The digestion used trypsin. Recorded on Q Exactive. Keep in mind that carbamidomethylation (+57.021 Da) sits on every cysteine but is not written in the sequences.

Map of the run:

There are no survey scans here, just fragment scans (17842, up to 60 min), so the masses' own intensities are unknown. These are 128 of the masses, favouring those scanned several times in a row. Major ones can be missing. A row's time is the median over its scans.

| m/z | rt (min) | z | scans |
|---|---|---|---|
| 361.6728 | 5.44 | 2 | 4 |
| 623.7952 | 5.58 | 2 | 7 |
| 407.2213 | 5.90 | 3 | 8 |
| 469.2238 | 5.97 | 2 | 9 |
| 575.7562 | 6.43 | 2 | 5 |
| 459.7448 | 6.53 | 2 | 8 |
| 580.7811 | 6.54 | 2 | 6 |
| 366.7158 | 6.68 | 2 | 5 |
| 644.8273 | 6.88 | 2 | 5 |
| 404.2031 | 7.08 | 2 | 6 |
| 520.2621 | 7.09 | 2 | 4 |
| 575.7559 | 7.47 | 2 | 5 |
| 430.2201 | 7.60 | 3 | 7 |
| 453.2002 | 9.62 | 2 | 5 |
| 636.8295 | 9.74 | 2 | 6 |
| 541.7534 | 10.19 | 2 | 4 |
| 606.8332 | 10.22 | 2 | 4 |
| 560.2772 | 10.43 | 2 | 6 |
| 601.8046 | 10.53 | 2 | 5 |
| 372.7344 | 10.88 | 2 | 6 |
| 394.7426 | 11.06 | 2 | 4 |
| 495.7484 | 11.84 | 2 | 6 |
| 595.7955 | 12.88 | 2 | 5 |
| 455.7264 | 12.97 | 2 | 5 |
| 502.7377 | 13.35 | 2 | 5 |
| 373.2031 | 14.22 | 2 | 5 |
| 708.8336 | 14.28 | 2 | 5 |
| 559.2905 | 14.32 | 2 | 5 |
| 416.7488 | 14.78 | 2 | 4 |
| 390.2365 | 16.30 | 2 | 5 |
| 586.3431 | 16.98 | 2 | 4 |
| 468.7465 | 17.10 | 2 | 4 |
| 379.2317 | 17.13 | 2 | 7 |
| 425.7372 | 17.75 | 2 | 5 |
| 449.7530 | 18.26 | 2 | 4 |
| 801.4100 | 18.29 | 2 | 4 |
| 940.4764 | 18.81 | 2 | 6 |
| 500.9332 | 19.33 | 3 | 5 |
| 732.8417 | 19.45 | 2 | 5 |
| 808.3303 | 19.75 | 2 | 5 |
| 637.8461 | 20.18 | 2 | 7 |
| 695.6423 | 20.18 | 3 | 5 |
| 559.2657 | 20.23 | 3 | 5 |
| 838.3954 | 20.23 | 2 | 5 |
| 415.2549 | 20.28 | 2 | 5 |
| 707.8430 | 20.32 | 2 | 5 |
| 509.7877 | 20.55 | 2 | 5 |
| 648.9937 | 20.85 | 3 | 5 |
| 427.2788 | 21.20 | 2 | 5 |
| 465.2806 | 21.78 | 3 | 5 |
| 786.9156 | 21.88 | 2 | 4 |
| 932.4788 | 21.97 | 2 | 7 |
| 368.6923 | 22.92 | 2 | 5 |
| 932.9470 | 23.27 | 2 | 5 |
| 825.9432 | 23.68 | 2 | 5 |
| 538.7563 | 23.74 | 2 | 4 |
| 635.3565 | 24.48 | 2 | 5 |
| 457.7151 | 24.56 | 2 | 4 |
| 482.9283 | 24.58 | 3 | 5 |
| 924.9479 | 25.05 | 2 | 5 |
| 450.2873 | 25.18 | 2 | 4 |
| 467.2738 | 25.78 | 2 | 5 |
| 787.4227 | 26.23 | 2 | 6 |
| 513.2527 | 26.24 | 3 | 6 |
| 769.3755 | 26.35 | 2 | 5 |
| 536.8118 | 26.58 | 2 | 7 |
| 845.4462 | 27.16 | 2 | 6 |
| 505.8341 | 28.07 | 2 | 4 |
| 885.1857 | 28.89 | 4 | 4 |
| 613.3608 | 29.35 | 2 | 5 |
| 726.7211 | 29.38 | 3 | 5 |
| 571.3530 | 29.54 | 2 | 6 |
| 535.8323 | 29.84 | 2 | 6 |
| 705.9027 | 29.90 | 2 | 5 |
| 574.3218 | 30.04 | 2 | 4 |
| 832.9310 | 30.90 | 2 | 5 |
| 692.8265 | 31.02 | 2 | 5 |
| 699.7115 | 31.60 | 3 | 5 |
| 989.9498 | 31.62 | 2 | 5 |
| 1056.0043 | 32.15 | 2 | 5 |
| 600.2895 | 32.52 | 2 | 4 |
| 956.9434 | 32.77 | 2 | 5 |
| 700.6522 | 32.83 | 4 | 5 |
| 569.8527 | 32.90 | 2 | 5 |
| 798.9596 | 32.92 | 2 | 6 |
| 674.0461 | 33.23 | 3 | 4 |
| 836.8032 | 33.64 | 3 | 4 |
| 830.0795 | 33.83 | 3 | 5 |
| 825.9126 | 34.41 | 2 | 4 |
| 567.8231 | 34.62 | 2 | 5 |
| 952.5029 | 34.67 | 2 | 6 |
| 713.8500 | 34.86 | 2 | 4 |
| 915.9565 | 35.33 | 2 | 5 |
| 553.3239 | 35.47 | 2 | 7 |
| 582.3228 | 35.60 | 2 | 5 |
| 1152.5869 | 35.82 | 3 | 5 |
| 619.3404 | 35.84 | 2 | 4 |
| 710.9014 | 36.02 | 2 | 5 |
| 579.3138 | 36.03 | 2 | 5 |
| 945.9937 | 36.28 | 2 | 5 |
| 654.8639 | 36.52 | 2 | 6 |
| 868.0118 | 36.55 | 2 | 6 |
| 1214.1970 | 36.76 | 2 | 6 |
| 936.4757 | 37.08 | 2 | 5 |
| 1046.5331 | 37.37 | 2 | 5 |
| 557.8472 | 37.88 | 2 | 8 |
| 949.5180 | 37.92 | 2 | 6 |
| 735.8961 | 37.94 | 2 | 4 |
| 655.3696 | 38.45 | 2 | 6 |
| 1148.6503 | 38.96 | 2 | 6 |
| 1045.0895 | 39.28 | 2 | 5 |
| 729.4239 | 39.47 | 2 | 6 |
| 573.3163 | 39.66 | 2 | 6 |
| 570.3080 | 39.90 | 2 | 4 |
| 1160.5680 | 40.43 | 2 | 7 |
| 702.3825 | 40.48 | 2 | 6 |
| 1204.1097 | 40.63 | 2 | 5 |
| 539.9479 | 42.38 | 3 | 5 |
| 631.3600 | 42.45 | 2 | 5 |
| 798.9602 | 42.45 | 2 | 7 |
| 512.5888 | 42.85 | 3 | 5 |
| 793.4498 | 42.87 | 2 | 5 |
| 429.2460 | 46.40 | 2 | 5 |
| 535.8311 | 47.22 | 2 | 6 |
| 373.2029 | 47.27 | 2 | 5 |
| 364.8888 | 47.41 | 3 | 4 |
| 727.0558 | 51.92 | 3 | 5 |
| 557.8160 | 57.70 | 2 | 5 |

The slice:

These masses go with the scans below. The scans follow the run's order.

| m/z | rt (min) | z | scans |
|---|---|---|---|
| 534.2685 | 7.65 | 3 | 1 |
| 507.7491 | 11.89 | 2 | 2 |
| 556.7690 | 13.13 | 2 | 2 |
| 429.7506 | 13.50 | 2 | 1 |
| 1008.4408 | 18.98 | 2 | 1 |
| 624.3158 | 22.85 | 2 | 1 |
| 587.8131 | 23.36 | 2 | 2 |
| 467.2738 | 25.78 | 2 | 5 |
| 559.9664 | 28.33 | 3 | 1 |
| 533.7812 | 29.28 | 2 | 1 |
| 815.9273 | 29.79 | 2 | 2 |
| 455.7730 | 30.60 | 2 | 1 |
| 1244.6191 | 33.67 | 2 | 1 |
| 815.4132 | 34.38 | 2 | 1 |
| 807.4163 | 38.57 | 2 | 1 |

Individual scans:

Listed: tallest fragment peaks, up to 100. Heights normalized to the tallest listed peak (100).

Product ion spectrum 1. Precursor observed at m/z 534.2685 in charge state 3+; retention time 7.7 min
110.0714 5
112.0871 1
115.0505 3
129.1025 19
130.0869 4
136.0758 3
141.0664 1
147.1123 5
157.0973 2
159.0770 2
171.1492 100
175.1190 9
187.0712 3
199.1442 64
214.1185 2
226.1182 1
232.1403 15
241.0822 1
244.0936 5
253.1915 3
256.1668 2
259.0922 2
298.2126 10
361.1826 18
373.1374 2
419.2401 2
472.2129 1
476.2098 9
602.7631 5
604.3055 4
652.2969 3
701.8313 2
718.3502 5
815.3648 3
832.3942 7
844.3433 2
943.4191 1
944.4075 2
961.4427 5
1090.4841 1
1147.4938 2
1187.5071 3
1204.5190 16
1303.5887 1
Top hit: unassigned

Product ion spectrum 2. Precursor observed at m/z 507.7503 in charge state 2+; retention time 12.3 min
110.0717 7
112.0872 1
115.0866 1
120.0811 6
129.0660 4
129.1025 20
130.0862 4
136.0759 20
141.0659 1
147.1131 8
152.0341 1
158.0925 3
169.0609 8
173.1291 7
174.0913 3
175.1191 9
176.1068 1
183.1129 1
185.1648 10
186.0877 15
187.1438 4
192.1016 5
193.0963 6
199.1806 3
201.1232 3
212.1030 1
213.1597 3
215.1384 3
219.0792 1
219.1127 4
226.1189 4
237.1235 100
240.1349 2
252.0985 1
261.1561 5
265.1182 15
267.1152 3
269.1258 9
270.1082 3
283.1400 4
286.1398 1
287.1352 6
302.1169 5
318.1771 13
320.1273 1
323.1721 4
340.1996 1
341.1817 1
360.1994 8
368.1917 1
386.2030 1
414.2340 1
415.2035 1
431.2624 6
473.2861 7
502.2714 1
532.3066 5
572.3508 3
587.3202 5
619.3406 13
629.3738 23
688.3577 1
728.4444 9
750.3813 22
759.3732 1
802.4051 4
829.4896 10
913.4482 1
Top hit: TYMSTLGNK
Confidence: confident, 99%
Assignments: 129.1025 (y1-H2O), 130.0862 (y1-NH3), 136.0759 (imm Y), 147.1131 (y1), 187.1438 (int TL-CO), 215.1384 (int TL), 219.0792 (int MS), 237.1235 (a2), 261.1561 (y2), 265.1182 (b2), 302.1169 (int MST-H2O), 318.1771 (y3), 320.1273 (int MST), 386.2030 (int TLGN), 414.2340 (y4-NH3), 431.2624 (y4), 532.3066 (y5), 619.3406 (y6), 750.3813 (y7), 913.4482 (y8)

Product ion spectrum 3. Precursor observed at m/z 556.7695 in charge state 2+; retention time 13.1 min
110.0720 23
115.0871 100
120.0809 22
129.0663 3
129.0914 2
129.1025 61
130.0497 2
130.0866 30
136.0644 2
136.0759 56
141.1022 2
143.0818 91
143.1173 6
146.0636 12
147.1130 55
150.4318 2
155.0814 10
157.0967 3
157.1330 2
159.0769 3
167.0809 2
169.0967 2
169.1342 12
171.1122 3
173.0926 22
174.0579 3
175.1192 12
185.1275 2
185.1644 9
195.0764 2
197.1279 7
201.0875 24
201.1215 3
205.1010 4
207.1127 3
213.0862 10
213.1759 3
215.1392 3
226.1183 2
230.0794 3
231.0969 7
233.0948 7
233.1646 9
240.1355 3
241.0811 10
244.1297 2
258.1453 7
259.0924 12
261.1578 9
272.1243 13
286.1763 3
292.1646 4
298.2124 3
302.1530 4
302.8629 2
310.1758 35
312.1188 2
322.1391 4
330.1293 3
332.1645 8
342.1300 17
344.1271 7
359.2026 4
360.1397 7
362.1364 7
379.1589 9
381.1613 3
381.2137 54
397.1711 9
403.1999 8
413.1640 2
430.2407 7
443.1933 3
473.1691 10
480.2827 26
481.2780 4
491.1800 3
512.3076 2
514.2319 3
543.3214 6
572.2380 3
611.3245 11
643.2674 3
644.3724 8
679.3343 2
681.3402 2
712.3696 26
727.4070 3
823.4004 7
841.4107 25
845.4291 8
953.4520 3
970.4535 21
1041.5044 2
Top hit: AAEETMVAYK
Confidence: confident, 99%
Assignments: 115.0871 (a2), 129.1025 (y1-H2O), 130.0866 (y1-NH3), 136.0759 (imm Y), 143.0818 (b2), 143.1173 (int VA-CO), 147.1130 (y1), 171.1122 (int VA), 173.0926 (int AE-CO), 201.0875 (int AE), 205.1010 (int TM-CO), 213.0862 (int ET-H2O), 231.0969 (int ET), 233.0948 (int TM), 241.0811 (int EE-H2O), 244.1297 (a3), 259.0924 (int EE), 272.1243 (b3), 292.1646 (y2-H2O), 302.1530 (int MVA), 310.1758 (y2), 312.1188 (int AEE-H2O), 330.1293 (int AEE), 332.1645 (int TMV), 342.1300 (int EET-H2O), 344.1271 (int ETM-H2O), 360.1397 (int EET), 362.1364 (int ETM), 381.2137 (y3), 403.1999 (int TMVA), 480.2827 (y4), 491.1800 (int EETM), 611.3245 (y5), 712.3696 (y6), 823.4004 (y7-H2O), 841.4107 (y7), 970.4535 (y8), 1041.5044 (y9)

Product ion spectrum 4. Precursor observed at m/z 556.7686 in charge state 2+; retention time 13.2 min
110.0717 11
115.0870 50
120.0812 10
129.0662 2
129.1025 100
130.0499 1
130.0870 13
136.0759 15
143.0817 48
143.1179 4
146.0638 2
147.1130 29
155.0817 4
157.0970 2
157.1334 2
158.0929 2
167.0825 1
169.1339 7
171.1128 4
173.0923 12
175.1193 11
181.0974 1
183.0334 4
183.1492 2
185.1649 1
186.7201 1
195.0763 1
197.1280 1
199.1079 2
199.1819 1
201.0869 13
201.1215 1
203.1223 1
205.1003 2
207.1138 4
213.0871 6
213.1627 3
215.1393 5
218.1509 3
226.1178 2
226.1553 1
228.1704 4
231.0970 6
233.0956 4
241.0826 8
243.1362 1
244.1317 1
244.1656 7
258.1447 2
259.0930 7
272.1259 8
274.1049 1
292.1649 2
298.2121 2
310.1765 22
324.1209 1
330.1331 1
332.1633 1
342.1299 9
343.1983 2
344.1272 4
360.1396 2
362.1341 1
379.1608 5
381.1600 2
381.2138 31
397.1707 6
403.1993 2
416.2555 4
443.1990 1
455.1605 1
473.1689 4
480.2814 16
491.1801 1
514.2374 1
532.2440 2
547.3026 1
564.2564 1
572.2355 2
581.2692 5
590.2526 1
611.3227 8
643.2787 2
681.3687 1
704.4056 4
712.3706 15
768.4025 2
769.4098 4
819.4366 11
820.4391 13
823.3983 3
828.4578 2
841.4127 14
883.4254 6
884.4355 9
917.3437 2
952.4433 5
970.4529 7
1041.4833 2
The same precursor as scan 3 and at about the same time. Recurring here: that scan's y1, y2, y3, y4, y5, y6, y7 and y8.
Top hit: AAEETMVAYK
Confidence: confident, 99%
Assignments: 115.0870 (a2), 129.1025 (y1-H2O), 130.0870 (y1-NH3), 136.0759 (imm Y), 143.0817 (b2), 143.1179 (int VA-CO), 147.1130 (y1), 171.1128 (int VA), 173.0923 (int AE-CO), 201.0869 (int AE), 205.1003 (int TM-CO), 213.0871 (int ET-H2O), 231.0970 (int ET), 233.0956 (int TM), 241.0826 (int EE-H2O), 244.1317 (a3), 259.0930 (int EE), 272.1259 (b3), 292.1649 (y2-H2O), 310.1765 (y2), 332.1633 (int TMV), 342.1299 (int EET-H2O), 360.1396 (int EET), 381.2138 (y3), 403.1993 (int TMVA), 480.2814 (y4), 491.1801 (int EETM), 611.3227 (y5), 712.3706 (y6), 823.3983 (y7-H2O), 841.4127 (y7), 952.4433 (y8-H2O), 970.4529 (y8)

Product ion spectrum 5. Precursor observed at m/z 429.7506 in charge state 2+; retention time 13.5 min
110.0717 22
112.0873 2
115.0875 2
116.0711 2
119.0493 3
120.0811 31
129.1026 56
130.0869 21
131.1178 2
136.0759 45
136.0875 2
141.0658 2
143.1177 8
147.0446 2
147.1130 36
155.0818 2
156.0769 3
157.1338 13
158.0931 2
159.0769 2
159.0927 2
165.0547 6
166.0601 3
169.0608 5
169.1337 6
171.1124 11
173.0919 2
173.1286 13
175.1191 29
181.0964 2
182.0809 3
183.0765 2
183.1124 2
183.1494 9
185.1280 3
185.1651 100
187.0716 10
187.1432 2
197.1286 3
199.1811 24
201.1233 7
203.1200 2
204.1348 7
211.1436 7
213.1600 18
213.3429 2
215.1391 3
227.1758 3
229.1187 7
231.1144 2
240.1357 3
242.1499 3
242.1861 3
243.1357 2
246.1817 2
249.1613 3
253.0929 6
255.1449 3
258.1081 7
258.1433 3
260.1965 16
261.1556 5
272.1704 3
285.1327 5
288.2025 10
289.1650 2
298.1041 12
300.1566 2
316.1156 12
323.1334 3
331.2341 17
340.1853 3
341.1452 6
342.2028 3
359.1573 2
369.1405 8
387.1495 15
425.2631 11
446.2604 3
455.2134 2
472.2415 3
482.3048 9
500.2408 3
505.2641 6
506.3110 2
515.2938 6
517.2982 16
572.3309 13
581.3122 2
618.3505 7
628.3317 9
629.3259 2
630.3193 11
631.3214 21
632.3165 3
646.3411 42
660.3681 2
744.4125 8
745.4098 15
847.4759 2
Top hit: LVEADALK
Confidence: confident, 98%
Assignments: 129.1026 (y1-H2O), 130.0869 (y1-NH3), 147.1130 (y1), 185.1651 (a2), 213.1600 (b2), 242.1861 (y2-H2O), 258.1081 (int ADA), 260.1965 (y2), 298.1041 (int EAD-H2O), 300.1566 (int VEA), 316.1156 (int EAD), 331.2341 (y3), 342.2028 (b3), 387.1495 (int EADA), 446.2604 (y4), 517.2982 (y5), 628.3317 (y6-H2O), 646.3411 (y6), 745.4098 (y7)

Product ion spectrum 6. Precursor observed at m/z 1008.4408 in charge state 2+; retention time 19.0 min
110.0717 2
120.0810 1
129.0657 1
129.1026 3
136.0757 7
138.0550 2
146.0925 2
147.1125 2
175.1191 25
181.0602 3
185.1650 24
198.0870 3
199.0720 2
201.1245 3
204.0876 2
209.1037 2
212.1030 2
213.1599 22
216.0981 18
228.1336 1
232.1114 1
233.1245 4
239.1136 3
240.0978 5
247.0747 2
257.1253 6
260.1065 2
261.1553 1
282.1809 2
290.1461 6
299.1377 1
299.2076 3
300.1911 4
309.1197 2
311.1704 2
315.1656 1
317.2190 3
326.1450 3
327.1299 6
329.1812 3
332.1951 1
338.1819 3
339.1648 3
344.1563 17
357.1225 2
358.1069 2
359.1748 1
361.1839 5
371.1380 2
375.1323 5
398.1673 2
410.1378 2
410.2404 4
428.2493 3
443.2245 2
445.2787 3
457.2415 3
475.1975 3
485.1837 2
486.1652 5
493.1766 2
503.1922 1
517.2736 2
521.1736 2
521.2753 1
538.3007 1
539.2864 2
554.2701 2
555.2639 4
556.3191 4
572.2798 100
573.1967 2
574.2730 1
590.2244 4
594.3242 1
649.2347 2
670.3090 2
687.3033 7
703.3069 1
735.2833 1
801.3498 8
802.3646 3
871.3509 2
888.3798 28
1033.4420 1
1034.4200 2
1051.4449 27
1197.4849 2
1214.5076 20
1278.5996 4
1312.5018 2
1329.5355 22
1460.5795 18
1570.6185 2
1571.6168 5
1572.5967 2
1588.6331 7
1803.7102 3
Top hit: VLSQQMDYYSNDPNADR
Confidence: confident, 99%
Assignments: 136.0757 (imm Y), 175.1191 (y1), 185.1650 (a2), 198.0870 (int SQ-H2O), 201.1245 (int LS), 212.1030 (int PN), 213.1599 (b2), 216.0981 (int SQ), 232.1114 (int QM-CO), 247.0747 (int MD), 257.1253 (int QQ), 260.1065 (int QM), 282.1809 (b3-H2O), 290.1461 (y2), 300.1911 (b3), 311.1704 (int LSQ-H2O), 327.1299 (int NDP), 329.1812 (int LSQ), 344.1563 (y3-NH3), 361.1839 (y3), 375.1323 (int QMD), 398.1673 (int DPNA), 410.1378 (int MDY), 410.2404 (b4-H2O), 428.2493 (b4), 457.2415 (int LSQQ), 475.1975 (int SQQM), 503.1922 (int QQMD), 538.3007 (b5-H2O), 539.2864 (b5-NH3), 554.2701 (y5-H2O), 572.2798 (y5), 687.3033 (y6), 801.3498 (y7), 871.3509 (y8-NH3), 888.3798 (y8), 1033.4420 (y9-H2O), 1034.4200 (y9-NH3), 1051.4449 (y9), 1197.4849 (y10-NH3), 1214.5076 (y10), 1312.5018 (y11-NH3), 1329.5355 (y11), 1460.5795 (y12), 1570.6185 (y13-H2O), 1571.6168 (y13-NH3), 1588.6331 (y13), 1803.7102 (y15)

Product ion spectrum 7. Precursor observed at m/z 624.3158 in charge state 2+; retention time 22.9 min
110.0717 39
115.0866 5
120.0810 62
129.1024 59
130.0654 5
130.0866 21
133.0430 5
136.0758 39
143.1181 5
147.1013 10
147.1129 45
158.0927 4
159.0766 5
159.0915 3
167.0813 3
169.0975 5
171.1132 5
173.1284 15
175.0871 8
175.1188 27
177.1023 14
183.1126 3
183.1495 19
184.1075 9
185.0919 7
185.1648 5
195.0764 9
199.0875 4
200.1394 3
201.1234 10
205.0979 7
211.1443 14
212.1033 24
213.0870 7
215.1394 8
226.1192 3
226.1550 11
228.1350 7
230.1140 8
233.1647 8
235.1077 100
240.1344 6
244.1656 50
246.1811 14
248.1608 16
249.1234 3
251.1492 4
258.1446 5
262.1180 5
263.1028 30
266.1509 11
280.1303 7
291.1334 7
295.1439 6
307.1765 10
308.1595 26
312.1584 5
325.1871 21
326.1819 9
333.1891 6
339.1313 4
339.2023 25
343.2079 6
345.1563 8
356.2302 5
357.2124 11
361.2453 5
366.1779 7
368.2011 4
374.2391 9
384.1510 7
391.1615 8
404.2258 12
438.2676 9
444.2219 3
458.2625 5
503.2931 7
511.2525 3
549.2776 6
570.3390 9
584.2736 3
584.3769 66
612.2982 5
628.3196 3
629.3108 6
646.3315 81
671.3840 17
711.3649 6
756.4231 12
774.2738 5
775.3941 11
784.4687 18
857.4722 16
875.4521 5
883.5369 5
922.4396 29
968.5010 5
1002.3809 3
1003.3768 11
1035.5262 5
Top hit: no confident match

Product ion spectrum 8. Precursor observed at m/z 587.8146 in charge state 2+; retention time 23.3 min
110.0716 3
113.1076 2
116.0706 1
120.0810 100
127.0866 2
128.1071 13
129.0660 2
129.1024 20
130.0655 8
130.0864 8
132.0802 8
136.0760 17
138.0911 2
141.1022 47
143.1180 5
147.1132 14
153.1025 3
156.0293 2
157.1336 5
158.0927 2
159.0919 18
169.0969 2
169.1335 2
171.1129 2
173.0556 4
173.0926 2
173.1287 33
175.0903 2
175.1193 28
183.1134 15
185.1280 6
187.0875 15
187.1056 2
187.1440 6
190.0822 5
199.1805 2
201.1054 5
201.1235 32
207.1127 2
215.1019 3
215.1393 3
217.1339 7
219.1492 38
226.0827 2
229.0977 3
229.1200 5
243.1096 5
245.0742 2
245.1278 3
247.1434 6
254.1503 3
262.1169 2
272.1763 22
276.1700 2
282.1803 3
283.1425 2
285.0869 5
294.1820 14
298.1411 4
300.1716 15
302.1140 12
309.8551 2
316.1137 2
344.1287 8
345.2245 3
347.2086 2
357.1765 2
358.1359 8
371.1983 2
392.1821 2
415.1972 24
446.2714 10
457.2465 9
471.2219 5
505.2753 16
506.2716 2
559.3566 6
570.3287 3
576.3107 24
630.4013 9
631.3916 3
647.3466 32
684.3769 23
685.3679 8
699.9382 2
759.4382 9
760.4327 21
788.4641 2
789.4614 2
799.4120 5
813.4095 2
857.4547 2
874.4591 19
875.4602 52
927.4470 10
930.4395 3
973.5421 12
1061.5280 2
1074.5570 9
Top hit: LWDLAAGTTAR
Confidence: confident, 99%
Assignments: 158.0927 (y1-NH3), 159.0919 (imm W), 175.1193 (y1), 272.1763 (a2), 300.1716 (b2), 347.2086 (y3), 415.1972 (b3), 505.2753 (y5), 576.3107 (y6), 647.3466 (y7), 760.4327 (y8), 857.4547 (y9-H2O), 875.4602 (y9), 1061.5280 (y10)

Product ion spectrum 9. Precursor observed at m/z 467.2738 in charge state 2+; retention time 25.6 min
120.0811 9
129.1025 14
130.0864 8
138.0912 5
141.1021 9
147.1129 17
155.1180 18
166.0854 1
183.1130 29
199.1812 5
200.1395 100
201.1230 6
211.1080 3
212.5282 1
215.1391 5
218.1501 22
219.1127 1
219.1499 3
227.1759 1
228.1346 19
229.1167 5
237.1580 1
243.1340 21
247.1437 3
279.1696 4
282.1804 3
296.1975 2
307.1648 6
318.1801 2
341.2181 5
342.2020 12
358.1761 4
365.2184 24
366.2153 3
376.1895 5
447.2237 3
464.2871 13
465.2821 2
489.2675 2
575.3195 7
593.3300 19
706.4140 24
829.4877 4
Top hit: NLIEVFAK
Confidence: confident, 99%
Assignments: 120.0811 (imm F), 129.1025 (y1-H2O), 130.0864 (y1-NH3), 147.1129 (y1), 199.1812 (int LI-CO), 200.1395 (a2), 201.1230 (y2-NH3), 211.1080 (b2-NH3), 215.1391 (int IE-CO), 218.1501 (y2), 219.1127 (int FA), 219.1499 (int VF-CO), 227.1759 (int LI), 228.1346 (b2), 229.1167 (int EV), 243.1340 (int IE), 247.1437 (int VF), 318.1801 (int VFA), 341.2181 (b3), 342.2020 (int IEV), 358.1761 (int EVF-H2O), 365.2184 (y3), 376.1895 (int EVF), 447.2237 (int EVFA), 464.2871 (y4), 489.2675 (int IEVF), 575.3195 (y5-H2O), 593.3300 (y5), 706.4140 (y6)

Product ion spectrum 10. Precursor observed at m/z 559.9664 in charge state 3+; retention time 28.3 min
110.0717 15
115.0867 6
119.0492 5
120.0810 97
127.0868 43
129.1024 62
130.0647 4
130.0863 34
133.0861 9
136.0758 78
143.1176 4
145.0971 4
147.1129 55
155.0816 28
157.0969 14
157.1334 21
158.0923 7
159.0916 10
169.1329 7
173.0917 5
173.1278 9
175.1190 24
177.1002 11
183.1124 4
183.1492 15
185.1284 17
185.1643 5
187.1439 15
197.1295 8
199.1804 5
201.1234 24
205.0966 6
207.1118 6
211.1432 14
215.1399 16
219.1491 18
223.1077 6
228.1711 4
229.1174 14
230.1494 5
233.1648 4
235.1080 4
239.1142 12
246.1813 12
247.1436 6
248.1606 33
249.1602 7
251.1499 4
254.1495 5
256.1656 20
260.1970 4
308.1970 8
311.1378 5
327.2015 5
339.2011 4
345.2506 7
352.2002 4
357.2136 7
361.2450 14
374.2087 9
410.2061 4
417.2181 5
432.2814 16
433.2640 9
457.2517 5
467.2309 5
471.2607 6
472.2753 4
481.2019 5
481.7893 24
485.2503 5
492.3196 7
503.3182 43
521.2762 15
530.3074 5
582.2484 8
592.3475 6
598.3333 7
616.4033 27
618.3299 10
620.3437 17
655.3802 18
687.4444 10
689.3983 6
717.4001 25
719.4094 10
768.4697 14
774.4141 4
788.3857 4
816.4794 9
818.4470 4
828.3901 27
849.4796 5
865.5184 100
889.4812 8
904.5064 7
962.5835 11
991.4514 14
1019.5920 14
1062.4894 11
Top hit: FVTHIDDYAIAALTK
Confidence: confident, 99%
Assignments: 110.0717 (imm H), 120.0810 (imm F), 129.1024 (y1-H2O), 130.0863 (y1-NH3), 136.0758 (imm Y), 147.1129 (y1), 219.1491 (a2), 230.1494 (y2-H2O), 247.1436 (b2), 248.1606 (y2), 256.1656 (int AIA), 327.2015 (int AIAA), 352.2002 (int THI), 357.2136 (int AALT), 361.2450 (y3), 432.2814 (y4), 481.2019 (int HIDD), 485.2503 (b4), 503.3182 (y5), 598.3333 (b5), 616.4033 (y6), 687.4444 (y7), 828.3901 (b7), 991.4514 (b8), 1062.4894 (b9)
Probably mixed in: VGPPLYFVVK/2 at m/z 559.83, with 157.0969 (b2), 246.1813 (y2), 254.1495 (b3), 345.2506 (y3), 492.3196 (y4), 655.3802 (y5), 768.4697 (y6), 774.4141 (b7), 865.5184 (y7), 1019.5920 (y9)

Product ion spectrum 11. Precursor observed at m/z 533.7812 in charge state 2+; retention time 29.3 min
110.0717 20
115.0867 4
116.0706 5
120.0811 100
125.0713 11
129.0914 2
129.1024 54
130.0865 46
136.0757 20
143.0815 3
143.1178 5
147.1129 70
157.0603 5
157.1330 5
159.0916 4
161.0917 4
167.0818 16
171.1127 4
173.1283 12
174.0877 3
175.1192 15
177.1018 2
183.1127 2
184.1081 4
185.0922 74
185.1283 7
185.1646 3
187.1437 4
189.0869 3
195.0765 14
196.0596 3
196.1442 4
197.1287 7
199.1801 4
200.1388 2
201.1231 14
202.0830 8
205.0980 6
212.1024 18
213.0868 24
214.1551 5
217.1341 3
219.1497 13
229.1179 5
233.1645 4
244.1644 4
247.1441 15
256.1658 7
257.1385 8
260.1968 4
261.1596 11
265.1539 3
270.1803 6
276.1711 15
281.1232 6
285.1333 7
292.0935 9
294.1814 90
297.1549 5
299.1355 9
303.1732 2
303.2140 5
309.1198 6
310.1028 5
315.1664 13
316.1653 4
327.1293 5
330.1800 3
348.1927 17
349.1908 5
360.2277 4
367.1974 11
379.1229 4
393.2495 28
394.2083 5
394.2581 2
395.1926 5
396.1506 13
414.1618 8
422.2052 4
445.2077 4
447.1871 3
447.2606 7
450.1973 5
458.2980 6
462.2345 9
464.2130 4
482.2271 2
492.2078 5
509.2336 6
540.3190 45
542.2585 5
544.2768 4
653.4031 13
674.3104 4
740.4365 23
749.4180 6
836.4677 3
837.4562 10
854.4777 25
Top hit: DPNSIFVFK
Confidence: confident, 99%
Assignments: 120.0811 (imm F), 129.1024 (y1-H2O), 130.0865 (y1-NH3), 147.1129 (y1), 173.1283 (int SI-CO), 174.0877 (int NS-CO), 183.1127 (int SI-H2O), 184.1081 (int PN-CO), 185.0922 (a2), 195.0765 (b2-H2O), 201.1231 (int SI), 202.0830 (int NS), 212.1024 (int PN), 213.0868 (b2), 219.1497 (int FV-CO), 233.1645 (int IF-CO), 247.1441 (int FV), 261.1596 (int IF), 276.1711 (y2-H2O), 294.1814 (y2), 297.1549 (int NSI-H2O), 299.1355 (a3), 309.1198 (b3-H2O), 310.1028 (b3-NH3), 315.1664 (int NSI), 327.1293 (b3), 330.1800 (int SIF-H2O), 348.1927 (int SIF), 360.2277 (int IFV), 393.2495 (y3), 396.1506 (b4-H2O), 414.1618 (b4), 447.2606 (int SIFV), 462.2345 (int NSIF), 509.2336 (b5-H2O), 540.3190 (y4), 653.4031 (y5), 674.3104 (b6), 740.4365 (y6), 836.4677 (y7-H2O), 837.4562 (y7-NH3), 854.4777 (y7)

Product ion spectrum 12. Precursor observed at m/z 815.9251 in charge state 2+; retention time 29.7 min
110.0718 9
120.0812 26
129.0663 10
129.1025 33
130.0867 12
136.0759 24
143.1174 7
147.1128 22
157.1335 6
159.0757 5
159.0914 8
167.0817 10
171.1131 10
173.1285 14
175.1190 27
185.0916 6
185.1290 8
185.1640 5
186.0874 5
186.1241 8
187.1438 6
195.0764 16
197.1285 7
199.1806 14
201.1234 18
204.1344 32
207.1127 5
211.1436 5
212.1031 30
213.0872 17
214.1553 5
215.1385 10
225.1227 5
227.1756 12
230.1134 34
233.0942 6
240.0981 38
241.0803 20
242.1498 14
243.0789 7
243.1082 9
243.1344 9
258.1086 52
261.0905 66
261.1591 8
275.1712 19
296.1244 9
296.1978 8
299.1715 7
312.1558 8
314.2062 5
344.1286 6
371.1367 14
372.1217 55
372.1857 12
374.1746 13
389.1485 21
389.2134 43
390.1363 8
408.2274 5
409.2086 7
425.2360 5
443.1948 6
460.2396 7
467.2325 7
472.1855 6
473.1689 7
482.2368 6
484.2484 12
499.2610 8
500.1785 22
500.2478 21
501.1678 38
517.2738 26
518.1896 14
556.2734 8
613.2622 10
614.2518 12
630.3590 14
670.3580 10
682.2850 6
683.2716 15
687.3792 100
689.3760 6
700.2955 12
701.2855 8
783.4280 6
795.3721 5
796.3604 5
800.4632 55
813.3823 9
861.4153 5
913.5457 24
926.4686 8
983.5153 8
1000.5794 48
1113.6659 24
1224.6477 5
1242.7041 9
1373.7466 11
Top hit: QEMELSLIGLQNAGK
Confidence: confident, 99%
Assignments: 129.0663 (int AG), 129.1025 (y1-H2O), 130.0867 (y1-NH3), 143.1174 (int IG-CO), 147.1128 (y1), 171.1131 (int IG), 173.1285 (int LS-CO), 186.0874 (int NA), 186.1241 (y2-H2O), 199.1806 (int LI-CO), 201.1234 (int LS), 204.1344 (y2), 214.1553 (int LQ-CO), 215.1385 (int EL-CO), 225.1227 (int EL-H2O), 227.1756 (int LI), 230.1134 (a2), 233.0942 (int EM-CO), 240.0981 (b2-H2O), 241.0803 (b2-NH3), 242.1498 (int LQ), 243.0789 (int EM-H2O), 243.1082 (int QN), 243.1344 (int EL), 258.1086 (b2), 261.0905 (int EM), 275.1712 (y3), 296.1978 (int LSL-H2O), 299.1715 (int GLQ), 314.2062 (int LSL), 371.1367 (b3-H2O), 372.1217 (b3-NH3), 372.1857 (y4-NH3), 374.1746 (int MEL), 389.1485 (b3), 389.2134 (y4), 390.1363 (int EME), 500.1785 (b4-H2O), 500.2478 (y5-NH3), 501.1678 (b4-NH3), 517.2738 (y5), 518.1896 (b4), 613.2622 (b5-H2O), 614.2518 (b5-NH3), 630.3590 (y6), 670.3580 (y7-NH3), 687.3792 (y7), 700.2955 (b6-H2O), 701.2855 (b6-NH3), 800.4632 (y8), 813.3823 (b7-H2O), 913.5457 (y9), 926.4686 (b8-H2O), 1000.5794 (y10), 1113.6659 (y11), 1242.7041 (y12), 1373.7466 (y13)

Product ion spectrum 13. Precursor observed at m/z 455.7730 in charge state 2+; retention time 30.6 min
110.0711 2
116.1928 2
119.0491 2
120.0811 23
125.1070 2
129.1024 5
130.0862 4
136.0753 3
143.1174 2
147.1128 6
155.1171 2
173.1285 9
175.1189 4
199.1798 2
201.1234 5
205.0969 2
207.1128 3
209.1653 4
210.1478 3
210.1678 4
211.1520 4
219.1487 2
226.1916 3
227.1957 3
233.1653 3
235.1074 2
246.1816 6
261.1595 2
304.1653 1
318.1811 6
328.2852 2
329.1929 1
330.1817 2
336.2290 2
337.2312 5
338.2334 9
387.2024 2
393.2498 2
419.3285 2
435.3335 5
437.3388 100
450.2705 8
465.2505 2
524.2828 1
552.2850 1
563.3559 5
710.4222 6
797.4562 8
Top hit: LSFLGFVK
Confidence: confident, 99%
Assignments: 120.0811 (imm F), 129.1024 (y1-H2O), 130.0862 (y1-NH3), 147.1128 (y1), 173.1285 (a2), 201.1234 (b2), 246.1816 (y2), 304.1653 (int GFV), 318.1811 (int FLG), 330.1817 (b3-H2O), 393.2498 (y3), 450.2705 (y4), 465.2505 (int FLGF), 563.3559 (y5), 710.4222 (y6), 797.4562 (y7)

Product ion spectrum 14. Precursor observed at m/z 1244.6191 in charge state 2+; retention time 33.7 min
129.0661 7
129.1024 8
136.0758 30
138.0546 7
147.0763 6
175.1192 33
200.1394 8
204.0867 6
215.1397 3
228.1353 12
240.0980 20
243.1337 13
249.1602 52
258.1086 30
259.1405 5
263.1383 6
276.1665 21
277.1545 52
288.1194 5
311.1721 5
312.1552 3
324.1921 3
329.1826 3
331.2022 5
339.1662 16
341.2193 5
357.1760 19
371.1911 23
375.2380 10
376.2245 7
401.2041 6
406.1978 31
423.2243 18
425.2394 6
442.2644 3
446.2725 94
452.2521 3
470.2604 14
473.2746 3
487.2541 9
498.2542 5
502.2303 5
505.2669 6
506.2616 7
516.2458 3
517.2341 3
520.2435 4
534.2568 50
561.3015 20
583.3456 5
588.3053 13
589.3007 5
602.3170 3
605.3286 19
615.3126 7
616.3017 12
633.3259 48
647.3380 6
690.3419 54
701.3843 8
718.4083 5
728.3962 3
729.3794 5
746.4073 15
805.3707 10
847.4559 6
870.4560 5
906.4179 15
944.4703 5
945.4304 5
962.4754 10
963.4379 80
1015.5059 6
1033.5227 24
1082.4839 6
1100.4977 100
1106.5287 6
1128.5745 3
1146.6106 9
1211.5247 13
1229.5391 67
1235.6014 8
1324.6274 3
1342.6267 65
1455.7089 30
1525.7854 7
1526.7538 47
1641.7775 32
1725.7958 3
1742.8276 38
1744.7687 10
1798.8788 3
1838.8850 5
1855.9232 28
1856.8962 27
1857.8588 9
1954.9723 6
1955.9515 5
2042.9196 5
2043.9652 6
Top hit: no confident match

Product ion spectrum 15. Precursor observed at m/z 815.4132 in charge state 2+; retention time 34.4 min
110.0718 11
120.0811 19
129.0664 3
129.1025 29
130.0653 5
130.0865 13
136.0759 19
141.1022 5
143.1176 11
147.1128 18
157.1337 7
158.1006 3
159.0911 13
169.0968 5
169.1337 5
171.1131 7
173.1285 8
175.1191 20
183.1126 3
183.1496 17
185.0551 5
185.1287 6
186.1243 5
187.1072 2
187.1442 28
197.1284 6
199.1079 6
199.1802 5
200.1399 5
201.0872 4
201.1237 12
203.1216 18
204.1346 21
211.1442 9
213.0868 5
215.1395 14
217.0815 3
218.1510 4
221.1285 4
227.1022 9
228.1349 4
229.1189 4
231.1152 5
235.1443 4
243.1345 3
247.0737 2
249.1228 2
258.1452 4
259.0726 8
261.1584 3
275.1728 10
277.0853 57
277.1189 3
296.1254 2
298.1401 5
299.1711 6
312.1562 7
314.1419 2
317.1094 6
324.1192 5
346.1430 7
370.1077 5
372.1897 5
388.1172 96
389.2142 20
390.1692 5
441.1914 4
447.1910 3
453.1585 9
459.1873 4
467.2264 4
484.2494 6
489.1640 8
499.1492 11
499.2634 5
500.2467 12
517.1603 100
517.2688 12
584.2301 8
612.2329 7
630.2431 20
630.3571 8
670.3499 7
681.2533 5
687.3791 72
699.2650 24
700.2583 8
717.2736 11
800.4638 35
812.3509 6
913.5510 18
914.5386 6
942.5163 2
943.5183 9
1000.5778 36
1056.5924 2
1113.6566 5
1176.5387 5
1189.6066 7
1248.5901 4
Against scan 12, the neutral mass is about 1.02 Da lighter. Recurring here: scan 12's y4, y5, y6, y7, y8, y9, y10 and y11. Shifted by that mass: scan 12's b3 to 388.1172, b4 to 517.1603.
Top hit: [-17.0265]-QEM[+15.9949]ELSLIGLQNAGK
Confidence: confident, 99%
Assignments: 129.0664 (int AG), 129.1025 (y1-H2O), 130.0865 (y1-NH3), 143.1176 (int IG-CO), 147.1128 (y1), 171.1131 (int IG), 173.1285 (int LS-CO), 183.1126 (int LS-H2O), 186.1243 (y2-H2O), 187.1072 (y2-NH3), 201.1237 (int LS), 204.1346 (y2), 213.0868 (a2), 215.1395 (int EL-CO), 243.1345 (int EL), 258.1452 (y3-NH3), 259.0726 (int EM[+15.9949]-H2O), 275.1728 (y3), 277.0853 (int EM[+15.9949]), 299.1711 (int GLQ), 324.1192 (b3-CH4SO), 370.1077 (b3-H2O), 372.1897 (y4-NH3), 388.1172 (b3), 389.2142 (y4), 390.1692 (int M[+15.9949]EL), 453.1585 (b4-CH4SO), 489.1640 (a4), 499.1492 (b4-H2O), 500.2467 (y5-NH3), 517.1603 (b4), 517.2688 (y5), 612.2329 (b5-H2O), 630.2431 (b5), 630.3571 (y6), 670.3499 (y7-NH3), 687.3791 (y7), 699.2650 (b6-H2O), 717.2736 (b6), 800.4638 (y8), 812.3509 (b7-H2O), 913.5510 (y9), 1000.5778 (y10), 1113.6566 (y11)

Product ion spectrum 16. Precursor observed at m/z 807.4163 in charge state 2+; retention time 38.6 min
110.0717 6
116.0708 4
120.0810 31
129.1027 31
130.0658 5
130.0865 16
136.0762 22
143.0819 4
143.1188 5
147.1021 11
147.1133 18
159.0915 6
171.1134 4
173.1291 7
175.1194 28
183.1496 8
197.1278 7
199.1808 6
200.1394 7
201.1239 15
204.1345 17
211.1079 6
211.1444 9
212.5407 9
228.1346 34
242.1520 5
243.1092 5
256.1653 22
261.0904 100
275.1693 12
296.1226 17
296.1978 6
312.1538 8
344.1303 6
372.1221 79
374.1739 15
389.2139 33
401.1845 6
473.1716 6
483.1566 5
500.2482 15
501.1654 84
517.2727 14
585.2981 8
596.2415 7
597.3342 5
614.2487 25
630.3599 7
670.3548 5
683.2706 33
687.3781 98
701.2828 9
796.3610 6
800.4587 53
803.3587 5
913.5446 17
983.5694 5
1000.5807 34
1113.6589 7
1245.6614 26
Compared with scan 15, this peptide measures about 15.99 Da lighter. Recurring here: scan 15's y4, y5, y6, y7, y8, y9, y10 and y11. Shifted by that mass: scan 15's b3 to 372.1221, b4 to 501.1654, b5 to 614.2487, b6 to 701.2828.
Top hit: [-17.0265]-QEMELSLIGLQNAGK
Confidence: confident, 99%
Assignments: 129.1027 (y1-H2O), 130.0865 (y1-NH3), 143.1188 (int IG-CO), 147.1133 (y1), 171.1134 (int IG), 173.1291 (int LS-CO), 201.1239 (int LS), 204.1345 (y2), 242.1520 (int LQ), 243.1092 (int QN), 261.0904 (int EM), 275.1693 (y3), 344.1303 (a3), 372.1221 (b3), 374.1739 (int MEL), 389.2139 (y4), 473.1716 (a4), 483.1566 (b4-H2O), 500.2482 (y5-NH3), 501.1654 (b4), 517.2727 (y5), 596.2415 (b5-H2O), 614.2487 (b5), 630.3599 (y6), 670.3548 (y7-NH3), 683.2706 (b6-H2O), 687.3781 (y7), 701.2828 (b6), 796.3610 (b7-H2O), 800.4587 (y8), 913.5446 (y9), 1000.5807 (y10), 1113.6589 (y11)

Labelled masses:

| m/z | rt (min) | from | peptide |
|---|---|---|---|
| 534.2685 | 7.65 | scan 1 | no label |
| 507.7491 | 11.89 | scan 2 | TYMSTLGNK |
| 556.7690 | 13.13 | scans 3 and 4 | AAEETMVAYK |
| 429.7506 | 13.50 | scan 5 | LVEADALK |
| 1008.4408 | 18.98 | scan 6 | VLSQQMDYYSNDPNADR |
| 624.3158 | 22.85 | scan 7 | no label |
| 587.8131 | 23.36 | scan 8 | LWDLAAGTTAR |
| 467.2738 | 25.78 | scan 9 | NLIEVFAK |
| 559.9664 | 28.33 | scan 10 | FVTHIDDYAIAALTK |
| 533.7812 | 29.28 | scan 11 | DPNSIFVFK |
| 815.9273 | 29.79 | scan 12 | QEMELSLIGLQNAGK |
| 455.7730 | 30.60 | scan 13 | LSFLGFVK |
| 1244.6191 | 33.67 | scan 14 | no label |
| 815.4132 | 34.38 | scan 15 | [-17.0265]-QEM[+15.9949]ELSLIGLQNAGK |
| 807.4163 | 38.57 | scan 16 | [-17.0265]-QEMELSLIGLQNAGK |